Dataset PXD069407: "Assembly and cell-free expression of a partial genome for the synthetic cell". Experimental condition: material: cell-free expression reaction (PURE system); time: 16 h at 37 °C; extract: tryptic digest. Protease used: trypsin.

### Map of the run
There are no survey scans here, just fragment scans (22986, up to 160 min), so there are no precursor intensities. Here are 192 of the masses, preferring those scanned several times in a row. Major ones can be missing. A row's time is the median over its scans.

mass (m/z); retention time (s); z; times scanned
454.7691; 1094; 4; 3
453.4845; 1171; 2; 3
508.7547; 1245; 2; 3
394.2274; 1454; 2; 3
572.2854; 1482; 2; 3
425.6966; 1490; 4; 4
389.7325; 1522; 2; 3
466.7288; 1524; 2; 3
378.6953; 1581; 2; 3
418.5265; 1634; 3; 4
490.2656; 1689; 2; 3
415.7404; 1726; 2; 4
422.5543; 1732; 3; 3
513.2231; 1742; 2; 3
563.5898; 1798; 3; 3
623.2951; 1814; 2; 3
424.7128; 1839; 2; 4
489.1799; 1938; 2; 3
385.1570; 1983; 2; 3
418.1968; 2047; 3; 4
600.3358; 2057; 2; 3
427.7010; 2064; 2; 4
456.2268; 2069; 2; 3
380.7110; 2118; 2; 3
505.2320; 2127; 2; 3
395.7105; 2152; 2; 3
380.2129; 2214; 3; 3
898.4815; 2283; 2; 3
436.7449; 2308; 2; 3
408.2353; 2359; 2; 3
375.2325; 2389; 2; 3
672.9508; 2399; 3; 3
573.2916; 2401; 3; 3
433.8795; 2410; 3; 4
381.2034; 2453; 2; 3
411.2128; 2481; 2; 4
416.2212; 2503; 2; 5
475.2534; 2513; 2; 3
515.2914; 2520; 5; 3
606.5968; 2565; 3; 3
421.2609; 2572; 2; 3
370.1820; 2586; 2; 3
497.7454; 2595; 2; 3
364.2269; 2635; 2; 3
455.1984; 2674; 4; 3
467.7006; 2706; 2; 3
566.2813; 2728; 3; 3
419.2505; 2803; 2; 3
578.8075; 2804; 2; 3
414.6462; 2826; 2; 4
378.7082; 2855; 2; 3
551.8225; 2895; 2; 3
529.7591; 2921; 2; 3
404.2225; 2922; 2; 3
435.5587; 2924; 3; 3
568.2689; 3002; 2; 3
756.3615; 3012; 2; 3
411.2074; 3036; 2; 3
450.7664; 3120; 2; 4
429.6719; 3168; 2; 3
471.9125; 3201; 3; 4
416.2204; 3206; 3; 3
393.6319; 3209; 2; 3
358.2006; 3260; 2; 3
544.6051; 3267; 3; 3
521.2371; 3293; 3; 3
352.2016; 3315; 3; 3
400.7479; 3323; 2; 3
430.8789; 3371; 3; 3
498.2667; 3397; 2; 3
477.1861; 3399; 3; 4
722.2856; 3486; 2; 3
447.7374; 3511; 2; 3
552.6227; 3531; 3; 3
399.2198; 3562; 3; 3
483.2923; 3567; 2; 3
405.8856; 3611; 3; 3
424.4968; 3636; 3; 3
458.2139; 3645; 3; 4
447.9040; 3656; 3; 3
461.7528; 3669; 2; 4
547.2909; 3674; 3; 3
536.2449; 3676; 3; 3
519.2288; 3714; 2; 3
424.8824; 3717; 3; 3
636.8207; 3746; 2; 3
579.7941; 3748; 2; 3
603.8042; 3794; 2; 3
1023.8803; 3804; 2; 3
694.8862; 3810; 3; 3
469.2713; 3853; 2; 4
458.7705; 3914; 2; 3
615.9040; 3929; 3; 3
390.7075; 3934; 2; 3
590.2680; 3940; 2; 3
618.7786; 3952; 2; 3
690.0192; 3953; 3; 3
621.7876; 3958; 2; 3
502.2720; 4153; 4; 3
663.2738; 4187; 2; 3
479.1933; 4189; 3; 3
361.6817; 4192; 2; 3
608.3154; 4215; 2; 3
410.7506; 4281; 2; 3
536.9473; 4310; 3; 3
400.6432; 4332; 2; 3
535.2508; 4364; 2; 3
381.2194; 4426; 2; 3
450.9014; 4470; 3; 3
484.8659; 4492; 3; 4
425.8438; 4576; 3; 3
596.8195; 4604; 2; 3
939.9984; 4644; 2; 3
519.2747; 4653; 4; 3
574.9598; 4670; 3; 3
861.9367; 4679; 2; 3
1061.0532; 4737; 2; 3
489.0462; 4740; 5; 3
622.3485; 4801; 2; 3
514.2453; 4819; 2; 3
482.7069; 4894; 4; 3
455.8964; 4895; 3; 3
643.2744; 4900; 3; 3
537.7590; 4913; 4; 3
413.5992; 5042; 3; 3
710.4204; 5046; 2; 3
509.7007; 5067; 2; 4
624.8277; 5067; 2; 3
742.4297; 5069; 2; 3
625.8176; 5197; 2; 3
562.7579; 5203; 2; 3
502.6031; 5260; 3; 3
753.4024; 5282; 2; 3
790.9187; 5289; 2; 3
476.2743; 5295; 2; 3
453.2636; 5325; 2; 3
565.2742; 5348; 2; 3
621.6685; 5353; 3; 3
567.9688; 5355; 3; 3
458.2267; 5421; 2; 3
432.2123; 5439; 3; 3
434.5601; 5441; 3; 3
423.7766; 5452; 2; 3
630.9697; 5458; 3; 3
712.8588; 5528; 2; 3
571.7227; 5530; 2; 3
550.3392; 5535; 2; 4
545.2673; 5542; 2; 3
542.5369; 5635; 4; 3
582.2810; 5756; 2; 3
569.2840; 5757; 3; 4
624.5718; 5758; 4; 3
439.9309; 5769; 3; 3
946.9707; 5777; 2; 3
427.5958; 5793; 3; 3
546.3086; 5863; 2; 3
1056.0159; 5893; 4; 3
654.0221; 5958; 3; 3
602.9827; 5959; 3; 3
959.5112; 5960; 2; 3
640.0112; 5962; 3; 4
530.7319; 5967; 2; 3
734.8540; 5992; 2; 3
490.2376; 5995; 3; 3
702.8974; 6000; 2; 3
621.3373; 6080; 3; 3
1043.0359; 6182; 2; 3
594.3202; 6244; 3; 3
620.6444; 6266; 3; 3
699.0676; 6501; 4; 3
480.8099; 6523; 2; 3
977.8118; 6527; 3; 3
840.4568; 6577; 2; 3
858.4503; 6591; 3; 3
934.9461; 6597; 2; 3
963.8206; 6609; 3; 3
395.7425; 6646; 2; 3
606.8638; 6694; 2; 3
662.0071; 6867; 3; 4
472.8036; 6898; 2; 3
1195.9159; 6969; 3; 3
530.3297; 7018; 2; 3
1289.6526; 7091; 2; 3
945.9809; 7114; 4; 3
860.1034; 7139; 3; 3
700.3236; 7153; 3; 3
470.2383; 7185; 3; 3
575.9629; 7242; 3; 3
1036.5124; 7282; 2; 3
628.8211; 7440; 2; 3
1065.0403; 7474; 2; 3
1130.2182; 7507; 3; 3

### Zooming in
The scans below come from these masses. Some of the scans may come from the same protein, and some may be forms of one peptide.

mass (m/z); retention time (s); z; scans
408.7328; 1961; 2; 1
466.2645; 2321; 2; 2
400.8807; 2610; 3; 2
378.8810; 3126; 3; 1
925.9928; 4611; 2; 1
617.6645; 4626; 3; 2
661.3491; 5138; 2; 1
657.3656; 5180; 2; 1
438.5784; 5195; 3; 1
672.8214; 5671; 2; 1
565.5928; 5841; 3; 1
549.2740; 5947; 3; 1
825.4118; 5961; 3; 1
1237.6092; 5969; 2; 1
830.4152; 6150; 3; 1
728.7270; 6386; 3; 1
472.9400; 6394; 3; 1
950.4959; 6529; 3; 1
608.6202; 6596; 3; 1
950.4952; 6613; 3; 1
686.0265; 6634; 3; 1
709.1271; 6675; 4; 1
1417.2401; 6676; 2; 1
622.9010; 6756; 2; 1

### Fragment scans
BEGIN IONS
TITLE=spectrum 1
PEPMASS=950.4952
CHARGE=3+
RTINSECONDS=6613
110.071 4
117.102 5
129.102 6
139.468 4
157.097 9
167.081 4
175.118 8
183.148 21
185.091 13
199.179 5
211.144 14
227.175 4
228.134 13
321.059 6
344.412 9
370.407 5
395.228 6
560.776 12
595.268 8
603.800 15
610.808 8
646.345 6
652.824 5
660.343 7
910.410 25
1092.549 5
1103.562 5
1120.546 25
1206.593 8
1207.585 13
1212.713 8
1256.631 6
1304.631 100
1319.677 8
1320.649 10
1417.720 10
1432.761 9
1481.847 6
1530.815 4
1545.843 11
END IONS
Putative peptide: VQQM[+15.9949]IHPGVEALLLPSPISVEMSAMR
Estimated confidence: 85%
Other possibilities: other (15%)
Protein: Phenylalanine--tRNA ligase beta subunit (pheT, P07395, Escherichia coli)
Peak labels:
| m/z | ion |
|---|---|
| 110.07 | imm. H |
| 129.10 | internal GV-CO |
| 157.10 | internal GV |
| 167.08 | internal PS-H2O |
| 175.12 | y1 |
| 183.15 | internal LP-CO |
| 185.09 | internal PS |
| 199.18 | internal LL-CO |
| 211.14 | internal LP |
| 227.18 | internal LL |
| 228.13 | b2 |
| 395.23 | internal LPSP |
| 560.78 | y10^2+ |
| 595.27 | y5 |
| 603.80 | b11^2+ |
| 652.82 | y12^2+ |
| 660.34 | b12^2+ |
| 910.41 | y8 |
| 1120.55 | y10 |
| 1206.59 | b11 |
| 1207.59 | y11 |
| 1304.63 | y12 |
| 1319.68 | b12 |
| 1417.72 | y13 |
| 1432.76 | b13 |
| 1481.85 | b14-CH4SO |
| 1530.82 | y14 |
| 1545.84 | b14 |

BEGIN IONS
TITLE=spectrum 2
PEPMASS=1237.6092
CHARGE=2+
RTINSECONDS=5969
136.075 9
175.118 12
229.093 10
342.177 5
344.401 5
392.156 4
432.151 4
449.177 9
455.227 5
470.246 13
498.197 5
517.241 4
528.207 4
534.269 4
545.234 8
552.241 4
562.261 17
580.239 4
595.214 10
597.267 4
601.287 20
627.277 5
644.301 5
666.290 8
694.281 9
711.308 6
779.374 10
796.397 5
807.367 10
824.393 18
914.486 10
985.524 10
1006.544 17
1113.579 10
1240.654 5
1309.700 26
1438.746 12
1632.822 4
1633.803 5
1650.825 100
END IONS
Putative peptide: VYGYNNIPDEPVQASLIMGTHR
Estimated confidence: 99%
Protein: Phenylalanine--tRNA ligase beta subunit (pheT, P07395, Escherichia coli)
Peak labels:
| m/z | ion |
|---|---|
| 136.08 | imm. Y |
| 175.12 | y1 |
| 229.09 | internal NN |
| 342.18 | internal NNI |
| 392.16 | internal YNN |
| 449.18 | internal GYNN |
| 470.25 | y4 |
| 498.20 | internal YGYN |
| 580.24 | b5-NH3 |
| 597.27 | b5 |
| 601.29 | y5 |
| 694.28 | b6-NH3 |
| 711.31 | b6 |
| 796.40 | a7 |
| 807.37 | b7-NH3 |
| 824.39 | b7 |
| 914.49 | y8 |
| 985.52 | y9 |
| 1113.58 | y10 |
| 1309.70 | y12 |
| 1438.75 | y13 |
| 1632.82 | y15-H2O |
| 1633.80 | y15-NH3 |
| 1650.83 | y15 |

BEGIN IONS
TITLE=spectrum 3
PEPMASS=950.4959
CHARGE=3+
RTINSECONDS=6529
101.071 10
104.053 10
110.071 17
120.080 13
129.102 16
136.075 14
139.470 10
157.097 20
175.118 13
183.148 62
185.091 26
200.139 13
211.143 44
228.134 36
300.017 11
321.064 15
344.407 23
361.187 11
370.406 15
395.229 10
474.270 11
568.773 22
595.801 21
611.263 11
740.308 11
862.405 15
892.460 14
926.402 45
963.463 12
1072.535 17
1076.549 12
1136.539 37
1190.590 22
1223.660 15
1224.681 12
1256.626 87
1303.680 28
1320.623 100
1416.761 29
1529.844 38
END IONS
Putative peptide: VQQMIHPGVEALLLPSPISVEM[+15.9949]SAMR
Estimated confidence: 60%
Other possibilities: VQQMIHPGVEALLLPSPISVEMSAM[+15.9949]R (25%)
Protein: Phenylalanine--tRNA ligase beta subunit (pheT, P07395, Escherichia coli)
Peak labels, taking the likeliest candidate:
| m/z | ion |
|---|---|
| 101.07 | imm. Q |
| 104.05 | imm. M |
| 110.07 | imm. H |
| 129.10 | internal GV-CO |
| 157.10 | internal GV |
| 175.12 | y1 |
| 183.15 | internal LP-CO |
| 185.09 | internal PS |
| 200.14 | a2 |
| 211.14 | internal LP |
| 228.13 | b2 |
| 395.23 | internal LPSP |
| 568.77 | y10^2+ |
| 595.80 | b11^2+ |
| 611.26 | y5 |
| 740.31 | y6 |
| 862.41 | y8-CH4SO |
| 926.40 | y8 |
| 1072.54 | y10-CH4SO |
| 1136.54 | y10 |
| 1190.59 | b11 |
| 1256.63 | y12-CH4SO |
| 1303.68 | b12 |
| 1320.62 | y12 |
| 1416.76 | b13 |
| 1529.84 | b14 |

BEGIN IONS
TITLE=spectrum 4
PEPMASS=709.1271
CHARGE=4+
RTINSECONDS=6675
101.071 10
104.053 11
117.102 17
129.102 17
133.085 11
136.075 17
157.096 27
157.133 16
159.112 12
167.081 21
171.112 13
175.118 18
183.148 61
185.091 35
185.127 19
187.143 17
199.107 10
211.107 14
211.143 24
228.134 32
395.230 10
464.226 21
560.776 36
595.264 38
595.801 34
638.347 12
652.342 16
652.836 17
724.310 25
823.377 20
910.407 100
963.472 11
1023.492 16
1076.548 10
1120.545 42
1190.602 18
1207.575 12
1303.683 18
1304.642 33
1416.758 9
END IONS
Compared with scan 1, the neutral mass is about 15.98 Da lighter. Shared peaks include scan 1's b2, y1, y5, y8, y10, y10^2+, y11 and y12. Moved by the same mass, divided by the ion's charge: that scan's b11 to 1190.60, b11^2+ to 595.80, b12 to 1303.68, b12^2+ to 652.34, b13 to 1416.76.
Putative peptide: VQQMIHPGVEALLLPSPISVEMSAMR
Estimated confidence: 99%
Protein: Phenylalanine--tRNA ligase beta subunit (pheT, P07395, Escherichia coli)
Peak labels:
| m/z | ion |
|---|---|
| 101.07 | imm. Q |
| 104.05 | imm. M |
| 129.10 | internal GV-CO |
| 157.10 | internal GV |
| 157.13 | internal AL-CO |
| 167.08 | internal PS-H2O |
| 175.12 | y1 |
| 183.15 | internal LP-CO |
| 185.09 | internal PS |
| 185.13 | internal AL |
| 211.11 | b2-NH3 |
| 211.14 | internal LP |
| 228.13 | b2 |
| 395.23 | internal LPSP |
| 464.23 | y4 |
| 560.78 | y10^2+ |
| 595.26 | y5 |
| 595.80 | b11^2+ |
| 652.34 | b12^2+ |
| 724.31 | y6 |
| 823.38 | y7 |
| 910.41 | y8 |
| 1023.49 | y9 |
| 1120.55 | y10 |
| 1190.60 | b11 |
| 1207.58 | y11 |
| 1303.68 | b12 |
| 1304.64 | y12 |
| 1416.76 | b13 |

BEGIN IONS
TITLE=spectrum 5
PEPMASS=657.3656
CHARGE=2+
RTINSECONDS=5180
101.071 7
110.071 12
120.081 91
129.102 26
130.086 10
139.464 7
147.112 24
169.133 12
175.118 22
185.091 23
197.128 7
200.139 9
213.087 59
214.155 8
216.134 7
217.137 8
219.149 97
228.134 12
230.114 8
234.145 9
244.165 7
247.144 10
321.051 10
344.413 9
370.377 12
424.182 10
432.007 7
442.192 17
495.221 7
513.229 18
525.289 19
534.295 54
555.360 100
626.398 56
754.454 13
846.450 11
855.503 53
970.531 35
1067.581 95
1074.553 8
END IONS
Putative peptide: FVPDTQAPLGIR
Estimated confidence: 99%
Protein: Phenylalanine--tRNA ligase beta subunit (pheT, P07395, Escherichia coli)
Peak labels:
| m/z | ion |
|---|---|
| 101.07 | imm. Q |
| 120.08 | imm. F |
| 169.13 | internal VP-CO |
| 175.12 | y1 |
| 185.09 | internal PD-CO |
| 197.13 | internal VP |
| 213.09 | internal PD |
| 219.15 | a2 |
| 230.11 | internal TQ |
| 247.14 | b2 |
| 442.19 | internal PDTQ |
| 513.23 | internal PDTQA |
| 525.29 | y10-H2O^2+ |
| 534.30 | y10^2+ |
| 555.36 | y5 |
| 626.40 | y6 |
| 754.45 | y7 |
| 855.50 | y8 |
| 970.53 | y9 |
| 1067.58 | y10 |

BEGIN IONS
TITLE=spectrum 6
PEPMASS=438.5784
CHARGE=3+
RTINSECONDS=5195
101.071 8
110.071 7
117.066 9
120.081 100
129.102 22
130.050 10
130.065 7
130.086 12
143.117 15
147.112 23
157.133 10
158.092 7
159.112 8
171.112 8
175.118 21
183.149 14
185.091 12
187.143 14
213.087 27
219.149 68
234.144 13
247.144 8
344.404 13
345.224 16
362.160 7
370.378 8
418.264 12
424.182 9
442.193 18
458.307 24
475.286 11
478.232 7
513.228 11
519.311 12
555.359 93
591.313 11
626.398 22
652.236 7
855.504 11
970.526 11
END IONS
Same neutral mass as scan 5, at another charge and at about the same time. Recurring here: that scan's b2, y1, y5, y6, y8 and y9.
Putative peptide: FVPDTQAPLGIR
Estimated confidence: 99%
Protein: Phenylalanine--tRNA ligase beta subunit (pheT, P07395, Escherichia coli)
Peak labels:
| m/z | ion |
|---|---|
| 101.07 | imm. Q |
| 120.08 | imm. F |
| 143.12 | internal LG-CO |
| 158.09 | y1-NH3 |
| 171.11 | internal LG |
| 175.12 | y1 |
| 185.09 | internal PD-CO |
| 213.09 | internal PD |
| 219.15 | a2 |
| 247.14 | b2 |
| 345.22 | y3 |
| 442.19 | internal PDTQ |
| 458.31 | y4 |
| 513.23 | internal PDTQA |
| 555.36 | y5 |
| 626.40 | y6 |
| 855.50 | y8 |
| 970.53 | y9 |

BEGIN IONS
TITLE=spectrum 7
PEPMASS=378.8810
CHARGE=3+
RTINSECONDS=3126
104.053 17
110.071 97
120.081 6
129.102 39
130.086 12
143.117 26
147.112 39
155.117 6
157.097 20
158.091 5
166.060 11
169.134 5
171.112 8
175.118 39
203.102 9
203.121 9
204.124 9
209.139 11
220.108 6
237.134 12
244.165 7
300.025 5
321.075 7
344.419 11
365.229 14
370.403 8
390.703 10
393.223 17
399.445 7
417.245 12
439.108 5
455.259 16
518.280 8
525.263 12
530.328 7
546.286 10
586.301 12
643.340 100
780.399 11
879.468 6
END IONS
Putative peptide: VGVVHPELER
Estimated confidence: 99%
Protein: Phenylalanine--tRNA ligase beta subunit (pheT, P07395, Escherichia coli)
Peak labels:
| m/z | ion |
|---|---|
| 110.07 | imm. H |
| 129.10 | a2 |
| 157.10 | b2 |
| 158.09 | y1-NH3 |
| 175.12 | y1 |
| 209.14 | internal VH-CO |
| 237.13 | internal VH |
| 390.70 | y6^2+ |
| 393.22 | internal GVVH |
| 417.25 | y3 |
| 518.28 | y9^2+ |
| 546.29 | y4 |
| 643.34 | y5 |
| 780.40 | y6 |
| 879.47 | y7 |

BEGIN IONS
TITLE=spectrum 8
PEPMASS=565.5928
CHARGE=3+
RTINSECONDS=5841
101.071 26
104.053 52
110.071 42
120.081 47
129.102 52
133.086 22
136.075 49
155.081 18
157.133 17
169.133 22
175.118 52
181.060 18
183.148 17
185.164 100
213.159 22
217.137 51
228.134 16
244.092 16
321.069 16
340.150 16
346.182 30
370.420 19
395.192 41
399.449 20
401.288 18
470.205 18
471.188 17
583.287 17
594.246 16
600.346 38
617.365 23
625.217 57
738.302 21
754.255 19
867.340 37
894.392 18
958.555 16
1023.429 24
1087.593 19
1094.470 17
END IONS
Putative peptide: QDLMLAGVIC[+305.0682]GNR
Estimated confidence: 90%
Protein: Phenylalanine--tRNA ligase beta subunit (pheT, P07395, Escherichia coli)
Peak labels:
| m/z | ion |
|---|---|
| 101.07 | a1 |
| 104.05 | imm. M |
| 175.12 | y1 |
| 228.13 | internal AGV |
| 244.09 | b2 |
| 340.15 | b3-NH3 |
| 346.18 | y3 |
| 470.21 | b4-H2O |
| 471.19 | b4-NH3 |
| 583.29 | b5-H2O |
| 754.26 | y4 |
| 867.34 | y5 |
| 1023.43 | y7 |
| 1094.47 | y8 |

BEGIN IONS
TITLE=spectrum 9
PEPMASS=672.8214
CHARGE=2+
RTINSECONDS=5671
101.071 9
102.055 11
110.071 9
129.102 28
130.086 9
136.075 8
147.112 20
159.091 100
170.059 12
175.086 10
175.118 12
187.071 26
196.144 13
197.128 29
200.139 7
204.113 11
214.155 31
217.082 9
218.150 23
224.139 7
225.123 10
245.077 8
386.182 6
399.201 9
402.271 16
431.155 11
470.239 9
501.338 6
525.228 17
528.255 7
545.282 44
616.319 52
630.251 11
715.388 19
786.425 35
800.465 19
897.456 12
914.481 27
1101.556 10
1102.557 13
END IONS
Putative peptide: DEWQAVAPSWR
Estimated confidence: 99%
Protein: Phenylalanine--tRNA ligase beta subunit (pheT, P07395, Escherichia coli)
Peak labels:
| m/z | ion |
|---|---|
| 101.07 | imm. Q |
| 102.06 | imm. E |
| 159.09 | imm. W |
| 175.12 | y1 |
| 217.08 | a2 |
| 245.08 | b2 |
| 386.18 | internal WQA |
| 431.16 | b3 |
| 528.26 | y4-NH3 |
| 545.28 | y4 |
| 616.32 | y5 |
| 630.25 | b5 |
| 715.39 | y6 |
| 786.43 | y7 |
| 897.46 | y8-NH3 |
| 914.48 | y8 |

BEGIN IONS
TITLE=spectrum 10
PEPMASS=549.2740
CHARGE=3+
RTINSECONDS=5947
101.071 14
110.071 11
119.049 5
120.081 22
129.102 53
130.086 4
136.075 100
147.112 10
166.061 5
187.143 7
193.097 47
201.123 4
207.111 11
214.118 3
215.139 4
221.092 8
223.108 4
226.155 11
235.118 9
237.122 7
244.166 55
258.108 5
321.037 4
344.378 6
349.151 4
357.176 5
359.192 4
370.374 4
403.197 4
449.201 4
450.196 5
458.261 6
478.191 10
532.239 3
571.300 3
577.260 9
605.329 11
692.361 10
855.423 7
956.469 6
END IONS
Putative peptide: GYQEVITYSFVDPK
Estimated confidence: 99%
Protein: Phenylalanine--tRNA ligase beta subunit (pheT, P07395, Escherichia coli)
Peak labels:
| m/z | ion |
|---|---|
| 101.07 | imm. Q |
| 120.08 | imm. F |
| 129.10 | y1-H2O |
| 130.09 | y1-NH3 |
| 136.08 | imm. Y |
| 147.11 | y1 |
| 187.14 | internal IT-CO |
| 193.10 | a2 |
| 215.14 | internal IT |
| 221.09 | b2 |
| 226.16 | y2-H2O |
| 244.17 | y2 |
| 258.11 | internal QE |
| 349.15 | b3 |
| 357.18 | internal QEV |
| 359.19 | y3 |
| 449.20 | internal SFVD |
| 450.20 | a4 |
| 458.26 | y4 |
| 478.19 | b4 |
| 577.26 | b5 |
| 605.33 | y5 |
| 692.36 | y6 |
| 855.42 | y7 |
| 956.47 | y8 |

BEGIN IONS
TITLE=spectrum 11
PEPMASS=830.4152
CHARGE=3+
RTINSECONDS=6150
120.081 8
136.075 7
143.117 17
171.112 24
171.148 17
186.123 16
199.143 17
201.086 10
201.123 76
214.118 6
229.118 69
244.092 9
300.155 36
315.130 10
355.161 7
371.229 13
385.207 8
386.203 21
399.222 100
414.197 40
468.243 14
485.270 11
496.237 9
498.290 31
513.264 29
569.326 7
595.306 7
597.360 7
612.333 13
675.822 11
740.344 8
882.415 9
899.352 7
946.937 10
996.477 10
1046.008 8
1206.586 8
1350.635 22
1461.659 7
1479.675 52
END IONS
Putative peptide: DIAVVVAENVPAADILSEC[+305.0682]KK
Estimated confidence: 40%
Other possibilities: other (60%)
Protein: Phenylalanine--tRNA ligase beta subunit (pheT, P07395, Escherichia coli), if the peptide is right
Peak labels:
| m/z | ion |
|---|---|
| 143.12 | internal AV-CO |
| 171.11 | internal AV |
| 171.15 | internal VV-CO |
| 186.12 | internal NV-CO |
| 199.14 | internal VV |
| 201.09 | internal AE |
| 201.12 | a2 |
| 214.12 | internal NV |
| 229.12 | b2 |
| 244.09 | internal EN |
| 300.16 | b3 |
| 315.13 | internal AEN |
| 355.16 | internal PAAD |
| 371.23 | a4 |
| 399.22 | b4 |
| 414.20 | internal VAEN |
| 468.24 | internal PAADI |
| 498.29 | b5 |
| 597.36 | b6 |
| 740.34 | y11^2+ |
| 899.35 | y5 |
| 946.94 | y15^2+ |
| 996.48 | y16^2+ |
| 1046.01 | y17^2+ |
| 1461.66 | y11-H2O |
| 1479.68 | y11 |

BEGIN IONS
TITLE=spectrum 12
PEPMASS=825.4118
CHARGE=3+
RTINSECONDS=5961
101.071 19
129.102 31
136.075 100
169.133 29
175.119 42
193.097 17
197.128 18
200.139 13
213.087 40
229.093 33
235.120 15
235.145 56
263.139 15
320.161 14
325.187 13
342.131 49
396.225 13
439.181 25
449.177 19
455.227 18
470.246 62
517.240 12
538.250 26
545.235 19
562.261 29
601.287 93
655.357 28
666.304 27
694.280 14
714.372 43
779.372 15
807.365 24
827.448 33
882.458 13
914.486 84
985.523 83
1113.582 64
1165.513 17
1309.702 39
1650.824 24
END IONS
The same neutral mass as scan 2, at another charge and at about the same time. Shared peaks include that scan's y1, y4, y5, y8, y9, y10, y12 and y15.
Putative peptide: VYGYNNIPDEPVQASLIMGTHR
Estimated confidence: 99%
Protein: Phenylalanine--tRNA ligase beta subunit (pheT, P07395, Escherichia coli)
Peak labels:
| m/z | ion |
|---|---|
| 101.07 | imm. Q |
| 136.08 | imm. Y |
| 169.13 | internal PV-CO |
| 175.12 | y1 |
| 197.13 | internal PV |
| 213.09 | internal PD |
| 229.09 | internal NN |
| 235.15 | a2 |
| 263.14 | b2 |
| 320.16 | b3 |
| 325.19 | internal NIP |
| 342.13 | internal PDE |
| 396.23 | internal PVQA |
| 439.18 | internal PDEP |
| 449.18 | internal GYNN |
| 470.25 | y4 |
| 538.25 | internal PDEPV |
| 601.29 | y5 |
| 655.36 | y12^2+ |
| 666.30 | internal PDEPVQ |
| 694.28 | b6-NH3 |
| 714.37 | y6 |
| 807.37 | b7-NH3 |
| 827.45 | y7 |
| 882.46 | y16^2+ |
| 914.49 | y8 |
| 985.52 | y9 |
| 1113.58 | y10 |
| 1165.51 | b10 |
| 1309.70 | y12 |
| 1650.82 | y15 |

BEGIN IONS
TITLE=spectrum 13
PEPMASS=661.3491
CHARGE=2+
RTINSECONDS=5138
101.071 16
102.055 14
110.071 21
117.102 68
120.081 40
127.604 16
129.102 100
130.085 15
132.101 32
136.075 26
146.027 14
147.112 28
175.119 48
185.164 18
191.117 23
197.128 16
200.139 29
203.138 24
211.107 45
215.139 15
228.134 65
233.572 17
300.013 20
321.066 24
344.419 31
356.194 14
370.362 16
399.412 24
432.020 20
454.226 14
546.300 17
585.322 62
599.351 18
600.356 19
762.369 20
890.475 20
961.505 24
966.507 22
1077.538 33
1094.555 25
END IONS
Putative peptide: VQQMIHPGVEAL
Estimated confidence: 75%
Other possibilities: other (25%)
Protein: Phenylalanine--tRNA ligase beta subunit (pheT, P07395, Escherichia coli), if the peptide is right
Peak labels:
| m/z | ion |
|---|---|
| 101.07 | imm. Q |
| 102.06 | imm. E |
| 110.07 | imm. H |
| 132.10 | y1 |
| 200.14 | a2 |
| 203.14 | y2 |
| 211.11 | b2-NH3 |
| 228.13 | b2 |
| 356.19 | b3 |
| 454.23 | internal PGVEA |
| 585.32 | y6 |
| 966.51 | y9 |
| 1077.54 | y10-NH3 |
| 1094.56 | y10 |

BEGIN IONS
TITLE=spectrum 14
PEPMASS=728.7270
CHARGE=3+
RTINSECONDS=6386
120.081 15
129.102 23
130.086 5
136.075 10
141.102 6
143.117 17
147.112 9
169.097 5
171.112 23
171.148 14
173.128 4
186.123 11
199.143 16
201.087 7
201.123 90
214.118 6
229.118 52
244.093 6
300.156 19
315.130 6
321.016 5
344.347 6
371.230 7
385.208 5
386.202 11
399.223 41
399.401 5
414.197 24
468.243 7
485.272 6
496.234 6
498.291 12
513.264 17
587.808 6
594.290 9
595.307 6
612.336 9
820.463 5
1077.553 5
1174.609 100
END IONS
Putative peptide: DIAVVVAENVPAADILSECKK
Estimated confidence: 99%
Protein: Phenylalanine--tRNA ligase beta subunit (pheT, P07395, Escherichia coli)
Peak labels:
| m/z | ion |
|---|---|
| 129.10 | y1-H2O |
| 130.09 | y1-NH3 |
| 141.10 | internal PA-CO |
| 143.12 | internal AV-CO |
| 147.11 | y1 |
| 169.10 | internal PA |
| 171.11 | internal AV |
| 171.15 | internal VV-CO |
| 186.12 | internal NV-CO |
| 199.14 | internal VV |
| 201.09 | internal AE |
| 201.12 | a2 |
| 214.12 | internal NV |
| 229.12 | b2 |
| 244.09 | internal EN |
| 300.16 | b3 |
| 315.13 | internal AEN |
| 371.23 | a4 |
| 399.22 | b4 |
| 414.20 | internal VAEN |
| 468.24 | y8^2+ |
| 498.29 | b5 |
| 587.81 | y11^2+ |
| 594.29 | y5 |
| 820.46 | y7 |
| 1077.55 | y10 |
| 1174.61 | y11 |

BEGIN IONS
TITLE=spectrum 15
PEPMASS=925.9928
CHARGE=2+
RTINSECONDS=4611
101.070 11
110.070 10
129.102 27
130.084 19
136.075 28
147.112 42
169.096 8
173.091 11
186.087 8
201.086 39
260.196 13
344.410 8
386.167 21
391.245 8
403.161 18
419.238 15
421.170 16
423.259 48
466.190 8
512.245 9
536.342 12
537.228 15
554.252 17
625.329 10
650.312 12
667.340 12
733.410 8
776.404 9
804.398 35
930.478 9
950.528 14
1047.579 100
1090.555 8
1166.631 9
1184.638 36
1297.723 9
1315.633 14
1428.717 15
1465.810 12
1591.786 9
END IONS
Putative peptide: AEANPALHPGQSAAIYLK
Estimated confidence: 99%
Protein: Phenylalanine--tRNA ligase beta subunit (pheT, P07395, Escherichia coli)
Peak labels:
| m/z | ion |
|---|---|
| 101.07 | imm. Q |
| 110.07 | imm. H |
| 129.10 | y1-H2O |
| 130.08 | y1-NH3 |
| 136.08 | imm. Y |
| 147.11 | y1 |
| 169.10 | internal PA |
| 173.09 | a2 |
| 186.09 | internal AN |
| 201.09 | b2 |
| 260.20 | y2 |
| 386.17 | b4 |
| 419.24 | internal PALH |
| 423.26 | y3 |
| 466.19 | b5-NH3 |
| 512.25 | internal PGQSAA |
| 536.34 | y4 |
| 537.23 | b6-NH3 |
| 554.25 | b6 |
| 650.31 | b7-NH3 |
| 667.34 | b7 |
| 733.41 | y14^2+ |
| 776.40 | a8 |
| 804.40 | b8 |
| 950.53 | y9 |
| 1047.58 | y10 |
| 1166.63 | y11-H2O |
| 1184.64 | y11 |
| 1297.72 | y12 |
| 1315.63 | b14 |
| 1428.72 | b15 |
| 1465.81 | y14 |
| 1591.79 | b16 |

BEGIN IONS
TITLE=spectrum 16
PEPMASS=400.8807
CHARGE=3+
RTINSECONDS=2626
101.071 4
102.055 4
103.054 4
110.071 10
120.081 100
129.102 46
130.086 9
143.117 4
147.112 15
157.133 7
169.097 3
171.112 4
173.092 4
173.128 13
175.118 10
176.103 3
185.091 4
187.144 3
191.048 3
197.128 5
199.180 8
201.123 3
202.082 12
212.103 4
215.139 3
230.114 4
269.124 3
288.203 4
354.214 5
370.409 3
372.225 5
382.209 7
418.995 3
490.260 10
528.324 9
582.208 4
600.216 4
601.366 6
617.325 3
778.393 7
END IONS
Putative peptide: FFKSNSETIK
Estimated confidence: 60%
Other possibilities: other (40%)
Protein: Large ribosomal subunit protein uL24 (rplX, P60625, Escherichia coli), if the peptide is right
Peak labels:
| m/z | ion |
|---|---|
| 102.06 | imm. E |
| 120.08 | imm. F |
| 129.10 | y1-H2O |
| 130.09 | y1-NH3 |
| 147.11 | y1 |
| 778.39 | y7 |

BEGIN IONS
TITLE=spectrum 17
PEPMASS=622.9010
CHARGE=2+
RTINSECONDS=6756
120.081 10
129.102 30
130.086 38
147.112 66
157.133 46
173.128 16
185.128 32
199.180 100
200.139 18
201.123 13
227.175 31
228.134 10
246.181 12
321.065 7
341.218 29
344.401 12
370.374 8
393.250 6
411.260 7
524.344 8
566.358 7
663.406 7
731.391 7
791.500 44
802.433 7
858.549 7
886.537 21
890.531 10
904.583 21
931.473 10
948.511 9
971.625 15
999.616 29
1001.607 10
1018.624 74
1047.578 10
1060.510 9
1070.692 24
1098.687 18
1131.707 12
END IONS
Putative peptide: ILGGLTAFVLIK
Estimated confidence: 65%
Other possibilities: IGLGLTAFVLIK (10%); other (25%)
Peak labels, taking the likeliest candidate:
| m/z | ion |
|---|---|
| 120.08 | imm. F |
| 129.10 | y1-H2O |
| 130.09 | y1-NH3 |
| 147.11 | y1 |
| 199.18 | a2 |
| 227.18 | b2 |
| 228.13 | internal LGG |
| 341.22 | b4 |
| 566.36 | y11^2+ |
| 791.50 | y7 |
| 904.58 | y8 |
| 1001.61 | y10-NH3 |
| 1018.62 | y10 |
| 1070.69 | a11 |
| 1098.69 | b11 |
| 1131.71 | y11 |

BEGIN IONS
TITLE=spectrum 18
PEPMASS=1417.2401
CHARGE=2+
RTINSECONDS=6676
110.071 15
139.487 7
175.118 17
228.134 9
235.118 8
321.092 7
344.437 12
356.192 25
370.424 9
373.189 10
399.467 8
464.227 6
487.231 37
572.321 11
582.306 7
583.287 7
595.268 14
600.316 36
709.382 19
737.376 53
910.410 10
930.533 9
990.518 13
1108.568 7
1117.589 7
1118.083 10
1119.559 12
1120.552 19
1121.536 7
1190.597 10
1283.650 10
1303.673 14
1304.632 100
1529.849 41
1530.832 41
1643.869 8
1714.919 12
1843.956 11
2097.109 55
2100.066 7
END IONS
The same neutral mass as scan 4, at another charge and at about the same time. Recurring here: that scan's b11, b12, y1, y4, y5, y8, y10 and y12.
Putative peptide: VQQMIHPGVEALLLPSPISVEMSAMR
Estimated confidence: 99%
Protein: Phenylalanine--tRNA ligase beta subunit (pheT, P07395, Escherichia coli)
Peak labels:
| m/z | ion |
|---|---|
| 110.07 | imm. H |
| 175.12 | y1 |
| 228.13 | b2 |
| 235.12 | internal HP |
| 356.19 | b3 |
| 373.19 | internal QMI |
| 464.23 | y4 |
| 487.23 | b4 |
| 572.32 | a5 |
| 582.31 | b5-H2O |
| 583.29 | b5-NH3 |
| 595.27 | y5 |
| 600.32 | b5 |
| 709.38 | a6 |
| 737.38 | b6 |
| 910.41 | y8 |
| 990.52 | b9 |
| 1117.59 | y21^2+ |
| 1118.08 | y21^2+ M+1 |
| 1119.56 | b10 |
| 1120.55 | y10 |
| 1190.60 | b11 |
| 1303.67 | b12 |
| 1304.63 | y12 |
| 1529.85 | b14 |
| 1643.87 | y15 |
| 1714.92 | y16 |
| 1843.96 | y17 |
| 2097.11 | y20 |

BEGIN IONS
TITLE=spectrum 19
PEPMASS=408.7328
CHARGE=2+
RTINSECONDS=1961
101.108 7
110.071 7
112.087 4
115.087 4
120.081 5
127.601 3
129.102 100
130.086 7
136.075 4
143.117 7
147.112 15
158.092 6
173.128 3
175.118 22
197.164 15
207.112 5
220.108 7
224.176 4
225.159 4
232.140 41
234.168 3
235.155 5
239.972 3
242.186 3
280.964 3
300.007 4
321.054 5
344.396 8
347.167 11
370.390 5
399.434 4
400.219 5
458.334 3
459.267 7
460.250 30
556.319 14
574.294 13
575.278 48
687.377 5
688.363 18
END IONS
Putative peptide: KLDLN[+0.9840]GR
Estimated confidence: 99%
Protein: Phenylalanine--tRNA ligase beta subunit (pheT, P07395, Escherichia coli)
Peak labels:
| m/z | ion |
|---|---|
| 101.11 | a1 |
| 112.09 | imm. R-NH3 |
| 158.09 | y1-NH3 |
| 175.12 | y1 |
| 224.18 | b2-H2O |
| 225.16 | b2-NH3 |
| 232.14 | y2 |
| 242.19 | b2 |
| 347.17 | y3 |
| 400.22 | precursor-NH3^2+ |
| 460.25 | y4 |
| 575.28 | y5 |
| 688.36 | y6 |

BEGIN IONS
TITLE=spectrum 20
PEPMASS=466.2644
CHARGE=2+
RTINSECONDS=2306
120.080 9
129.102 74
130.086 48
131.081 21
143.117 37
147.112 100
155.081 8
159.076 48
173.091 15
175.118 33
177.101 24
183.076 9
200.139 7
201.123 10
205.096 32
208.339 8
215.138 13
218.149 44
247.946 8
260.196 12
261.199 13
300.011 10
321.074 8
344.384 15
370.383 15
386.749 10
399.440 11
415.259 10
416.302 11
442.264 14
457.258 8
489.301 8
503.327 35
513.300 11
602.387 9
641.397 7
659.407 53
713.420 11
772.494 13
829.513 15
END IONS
Putative peptide: EADLSLKR
Estimated confidence: 90%
Protein: Phenylalanine--tRNA ligase beta subunit (pheT, P07395, Escherichia coli)
Peak labels:
| m/z | ion |
|---|---|
| 173.09 | a2 |
| 175.12 | y1 |
| 183.08 | b2-H2O |
| 416.30 | y3 |
| 457.26 | precursor-H2O^2+ |
| 503.33 | y4 |
| 713.42 | y6-H2O |

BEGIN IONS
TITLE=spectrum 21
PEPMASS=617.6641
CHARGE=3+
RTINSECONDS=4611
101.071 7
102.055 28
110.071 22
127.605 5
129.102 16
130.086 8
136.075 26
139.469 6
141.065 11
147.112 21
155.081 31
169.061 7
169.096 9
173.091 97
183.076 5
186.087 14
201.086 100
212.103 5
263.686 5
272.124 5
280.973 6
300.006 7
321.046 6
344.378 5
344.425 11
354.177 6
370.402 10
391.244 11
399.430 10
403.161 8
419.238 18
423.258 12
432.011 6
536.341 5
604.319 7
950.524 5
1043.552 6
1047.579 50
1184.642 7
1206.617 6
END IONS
Same neutral mass as scan 15, in a different charge state and at about the same time. Shared peaks include that scan's b2, y1, y3, y4, y9, y10 and y11.
Putative peptide: AEANPALHPGQSAAIYLK
Estimated confidence: 90%
Protein: Phenylalanine--tRNA ligase beta subunit (pheT, P07395, Escherichia coli)
Peak labels:
| m/z | ion |
|---|---|
| 101.07 | imm. Q |
| 102.06 | imm. E |
| 110.07 | imm. H |
| 129.10 | y1-H2O |
| 130.09 | y1-NH3 |
| 136.08 | imm. Y |
| 147.11 | y1 |
| 155.08 | internal PG |
| 169.10 | internal PA |
| 173.09 | a2 |
| 183.08 | b2-H2O |
| 186.09 | internal AN |
| 201.09 | b2 |
| 212.10 | internal NP |
| 272.12 | b3 |
| 354.18 | internal ANPA |
| 419.24 | internal PALH |
| 423.26 | y3 |
| 536.34 | y4 |
| 950.52 | y9 |
| 1047.58 | y10 |
| 1184.64 | y11 |

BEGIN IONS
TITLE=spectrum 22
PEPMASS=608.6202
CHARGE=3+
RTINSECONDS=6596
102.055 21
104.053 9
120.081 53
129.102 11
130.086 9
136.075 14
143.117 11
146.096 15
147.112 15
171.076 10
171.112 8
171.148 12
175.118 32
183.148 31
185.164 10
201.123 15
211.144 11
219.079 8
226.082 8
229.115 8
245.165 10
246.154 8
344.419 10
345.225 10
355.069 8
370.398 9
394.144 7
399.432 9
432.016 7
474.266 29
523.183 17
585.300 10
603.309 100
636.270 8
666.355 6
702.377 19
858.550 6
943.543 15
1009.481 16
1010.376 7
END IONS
Putative peptide: FDMEIEEDLVEEVAR
Estimated confidence: 99%
Protein: Phenylalanine--tRNA ligase beta subunit (pheT, P07395, Escherichia coli)
Peak labels:
| m/z | ion |
|---|---|
| 102.06 | imm. E |
| 104.05 | imm. M |
| 120.08 | imm. F |
| 143.12 | internal VA-CO |
| 171.11 | internal VA |
| 175.12 | y1 |
| 246.15 | y2 |
| 345.23 | y3 |
| 394.14 | b3 |
| 474.27 | y4 |
| 523.18 | b4 |
| 585.30 | y5-H2O |
| 603.31 | y5 |
| 636.27 | b5 |
| 702.38 | y6 |

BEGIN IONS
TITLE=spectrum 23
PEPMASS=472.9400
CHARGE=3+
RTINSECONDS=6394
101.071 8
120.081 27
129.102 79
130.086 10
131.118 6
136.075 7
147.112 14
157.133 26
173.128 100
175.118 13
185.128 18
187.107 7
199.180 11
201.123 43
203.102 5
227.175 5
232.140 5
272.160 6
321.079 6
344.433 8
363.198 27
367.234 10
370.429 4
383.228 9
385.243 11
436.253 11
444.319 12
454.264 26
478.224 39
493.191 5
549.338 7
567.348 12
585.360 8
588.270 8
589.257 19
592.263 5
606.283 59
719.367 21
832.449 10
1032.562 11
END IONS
Putative peptide: SLAISLILQDTSR
Estimated confidence: 99%
Protein: Phenylalanine--tRNA ligase beta subunit (pheT, P07395, Escherichia coli)
Peak labels:
| m/z | ion |
|---|---|
| 101.07 | imm. Q |
| 157.13 | internal LA-CO |
| 173.13 | a2 |
| 175.12 | y1 |
| 185.13 | internal LA |
| 199.18 | internal LI-CO |
| 201.12 | b2 |
| 227.18 | internal LI |
| 272.16 | b3 |
| 363.20 | y3 |
| 367.23 | b4-H2O |
| 385.24 | b4 |
| 454.26 | b5-H2O |
| 478.22 | y4 |
| 567.35 | b6-H2O |
| 585.36 | b6 |
| 588.27 | y5-H2O |
| 589.26 | y5-NH3 |
| 606.28 | y5 |
| 719.37 | y6 |
| 832.45 | y7 |
| 1032.56 | y9 |

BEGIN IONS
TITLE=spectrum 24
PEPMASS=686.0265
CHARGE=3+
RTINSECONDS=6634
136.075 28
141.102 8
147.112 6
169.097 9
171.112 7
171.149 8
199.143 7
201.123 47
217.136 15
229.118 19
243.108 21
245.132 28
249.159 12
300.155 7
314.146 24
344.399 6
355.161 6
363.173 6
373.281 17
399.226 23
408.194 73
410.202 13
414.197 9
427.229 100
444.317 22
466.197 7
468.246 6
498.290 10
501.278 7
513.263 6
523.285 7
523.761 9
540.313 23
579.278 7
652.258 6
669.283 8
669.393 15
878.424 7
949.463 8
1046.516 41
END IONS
Against scan 14, this peptide measures about 128.10 Da lighter. The peaks in common include that scan's b2, b3, b4, b5 and y1. Moved by the same mass, divided by the ion's charge: that scan's y5 to 466.20 (y4 here), y10 to 949.46 (y9 here), y11 to 1046.52 (y10 here), y11^2+ to 523.76 (y10^2+ here).
Putative peptide: DIAVVVAENVPAADILSECK
Estimated confidence: 99%
Protein: Phenylalanine--tRNA ligase beta subunit (pheT, P07395, Escherichia coli)
Peak labels:
| m/z | ion |
|---|---|
| 147.11 | y1 |
| 201.12 | a2 |
| 229.12 | b2 |
| 300.16 | b3 |
| 355.16 | internal PAAD |
| 399.23 | b4 |
| 414.20 | internal VAEN |
| 466.20 | y4 |
| 468.25 | internal PAADI |
| 498.29 | b5 |
| 523.76 | y10^2+ |
| 579.28 | y5 |
| 878.42 | y8 |
| 949.46 | y9 |
| 1046.52 | y10 |

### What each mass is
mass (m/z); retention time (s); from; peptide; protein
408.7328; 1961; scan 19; KLDLN[+0.9840]GR; pheT
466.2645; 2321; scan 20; EADLSLKR; pheT
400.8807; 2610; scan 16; FFKSNSETIK (uncertain); rplX, if the peptide is right
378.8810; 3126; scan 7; VGVVHPELER; pheT
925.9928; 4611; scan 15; AEANPALHPGQSAAIYLK; pheT
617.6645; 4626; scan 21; AEANPALHPGQSAAIYLK; pheT
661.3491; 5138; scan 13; VQQMIHPGVEAL (uncertain); pheT, if the peptide is right
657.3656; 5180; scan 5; FVPDTQAPLGIR; pheT
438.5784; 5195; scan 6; FVPDTQAPLGIR; pheT
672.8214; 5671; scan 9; DEWQAVAPSWR; pheT
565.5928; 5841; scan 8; QDLMLAGVIC[+305.0682]GNR; pheT
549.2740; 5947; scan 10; GYQEVITYSFVDPK; pheT
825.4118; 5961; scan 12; VYGYNNIPDEPVQASLIMGTHR; pheT
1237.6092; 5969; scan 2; VYGYNNIPDEPVQASLIMGTHR; pheT
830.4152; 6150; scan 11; DIAVVVAENVPAADILSEC[+305.0682]KK (only a guess); pheT, if the peptide is right
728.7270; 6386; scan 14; DIAVVVAENVPAADILSECKK; pheT
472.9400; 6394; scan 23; SLAISLILQDTSR; pheT
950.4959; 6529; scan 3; VQQMIHPGVEALLLPSPISVEM[+15.9949]SAMR (site uncertain); pheT
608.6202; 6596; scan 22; FDMEIEEDLVEEVAR; pheT
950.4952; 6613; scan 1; VQQM[+15.9949]IHPGVEALLLPSPISVEMSAMR; pheT
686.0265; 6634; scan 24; DIAVVVAENVPAADILSECK; pheT
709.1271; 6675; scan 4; VQQMIHPGVEALLLPSPISVEMSAMR; pheT
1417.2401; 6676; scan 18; VQQMIHPGVEALLLPSPISVEMSAMR; pheT
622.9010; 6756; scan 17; ILGGLTAFVLIK (uncertain); -

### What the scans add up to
- Scans 1, 2, 3, 4, 5, 6, 7, 8, 9, 10, 12, 14, 15, 18, 19, 20, 21, 22, 23 and 24: 14 peptides of Phenylalanine--tRNA ligase beta subunit (pheT, P07395, Escherichia coli). These scans cover residues 442-497, 506-545, 576-600, 638-655, 662-678, 709-729 and 755-767 of its 795 residues. Scans 11 and 13 may belong here too.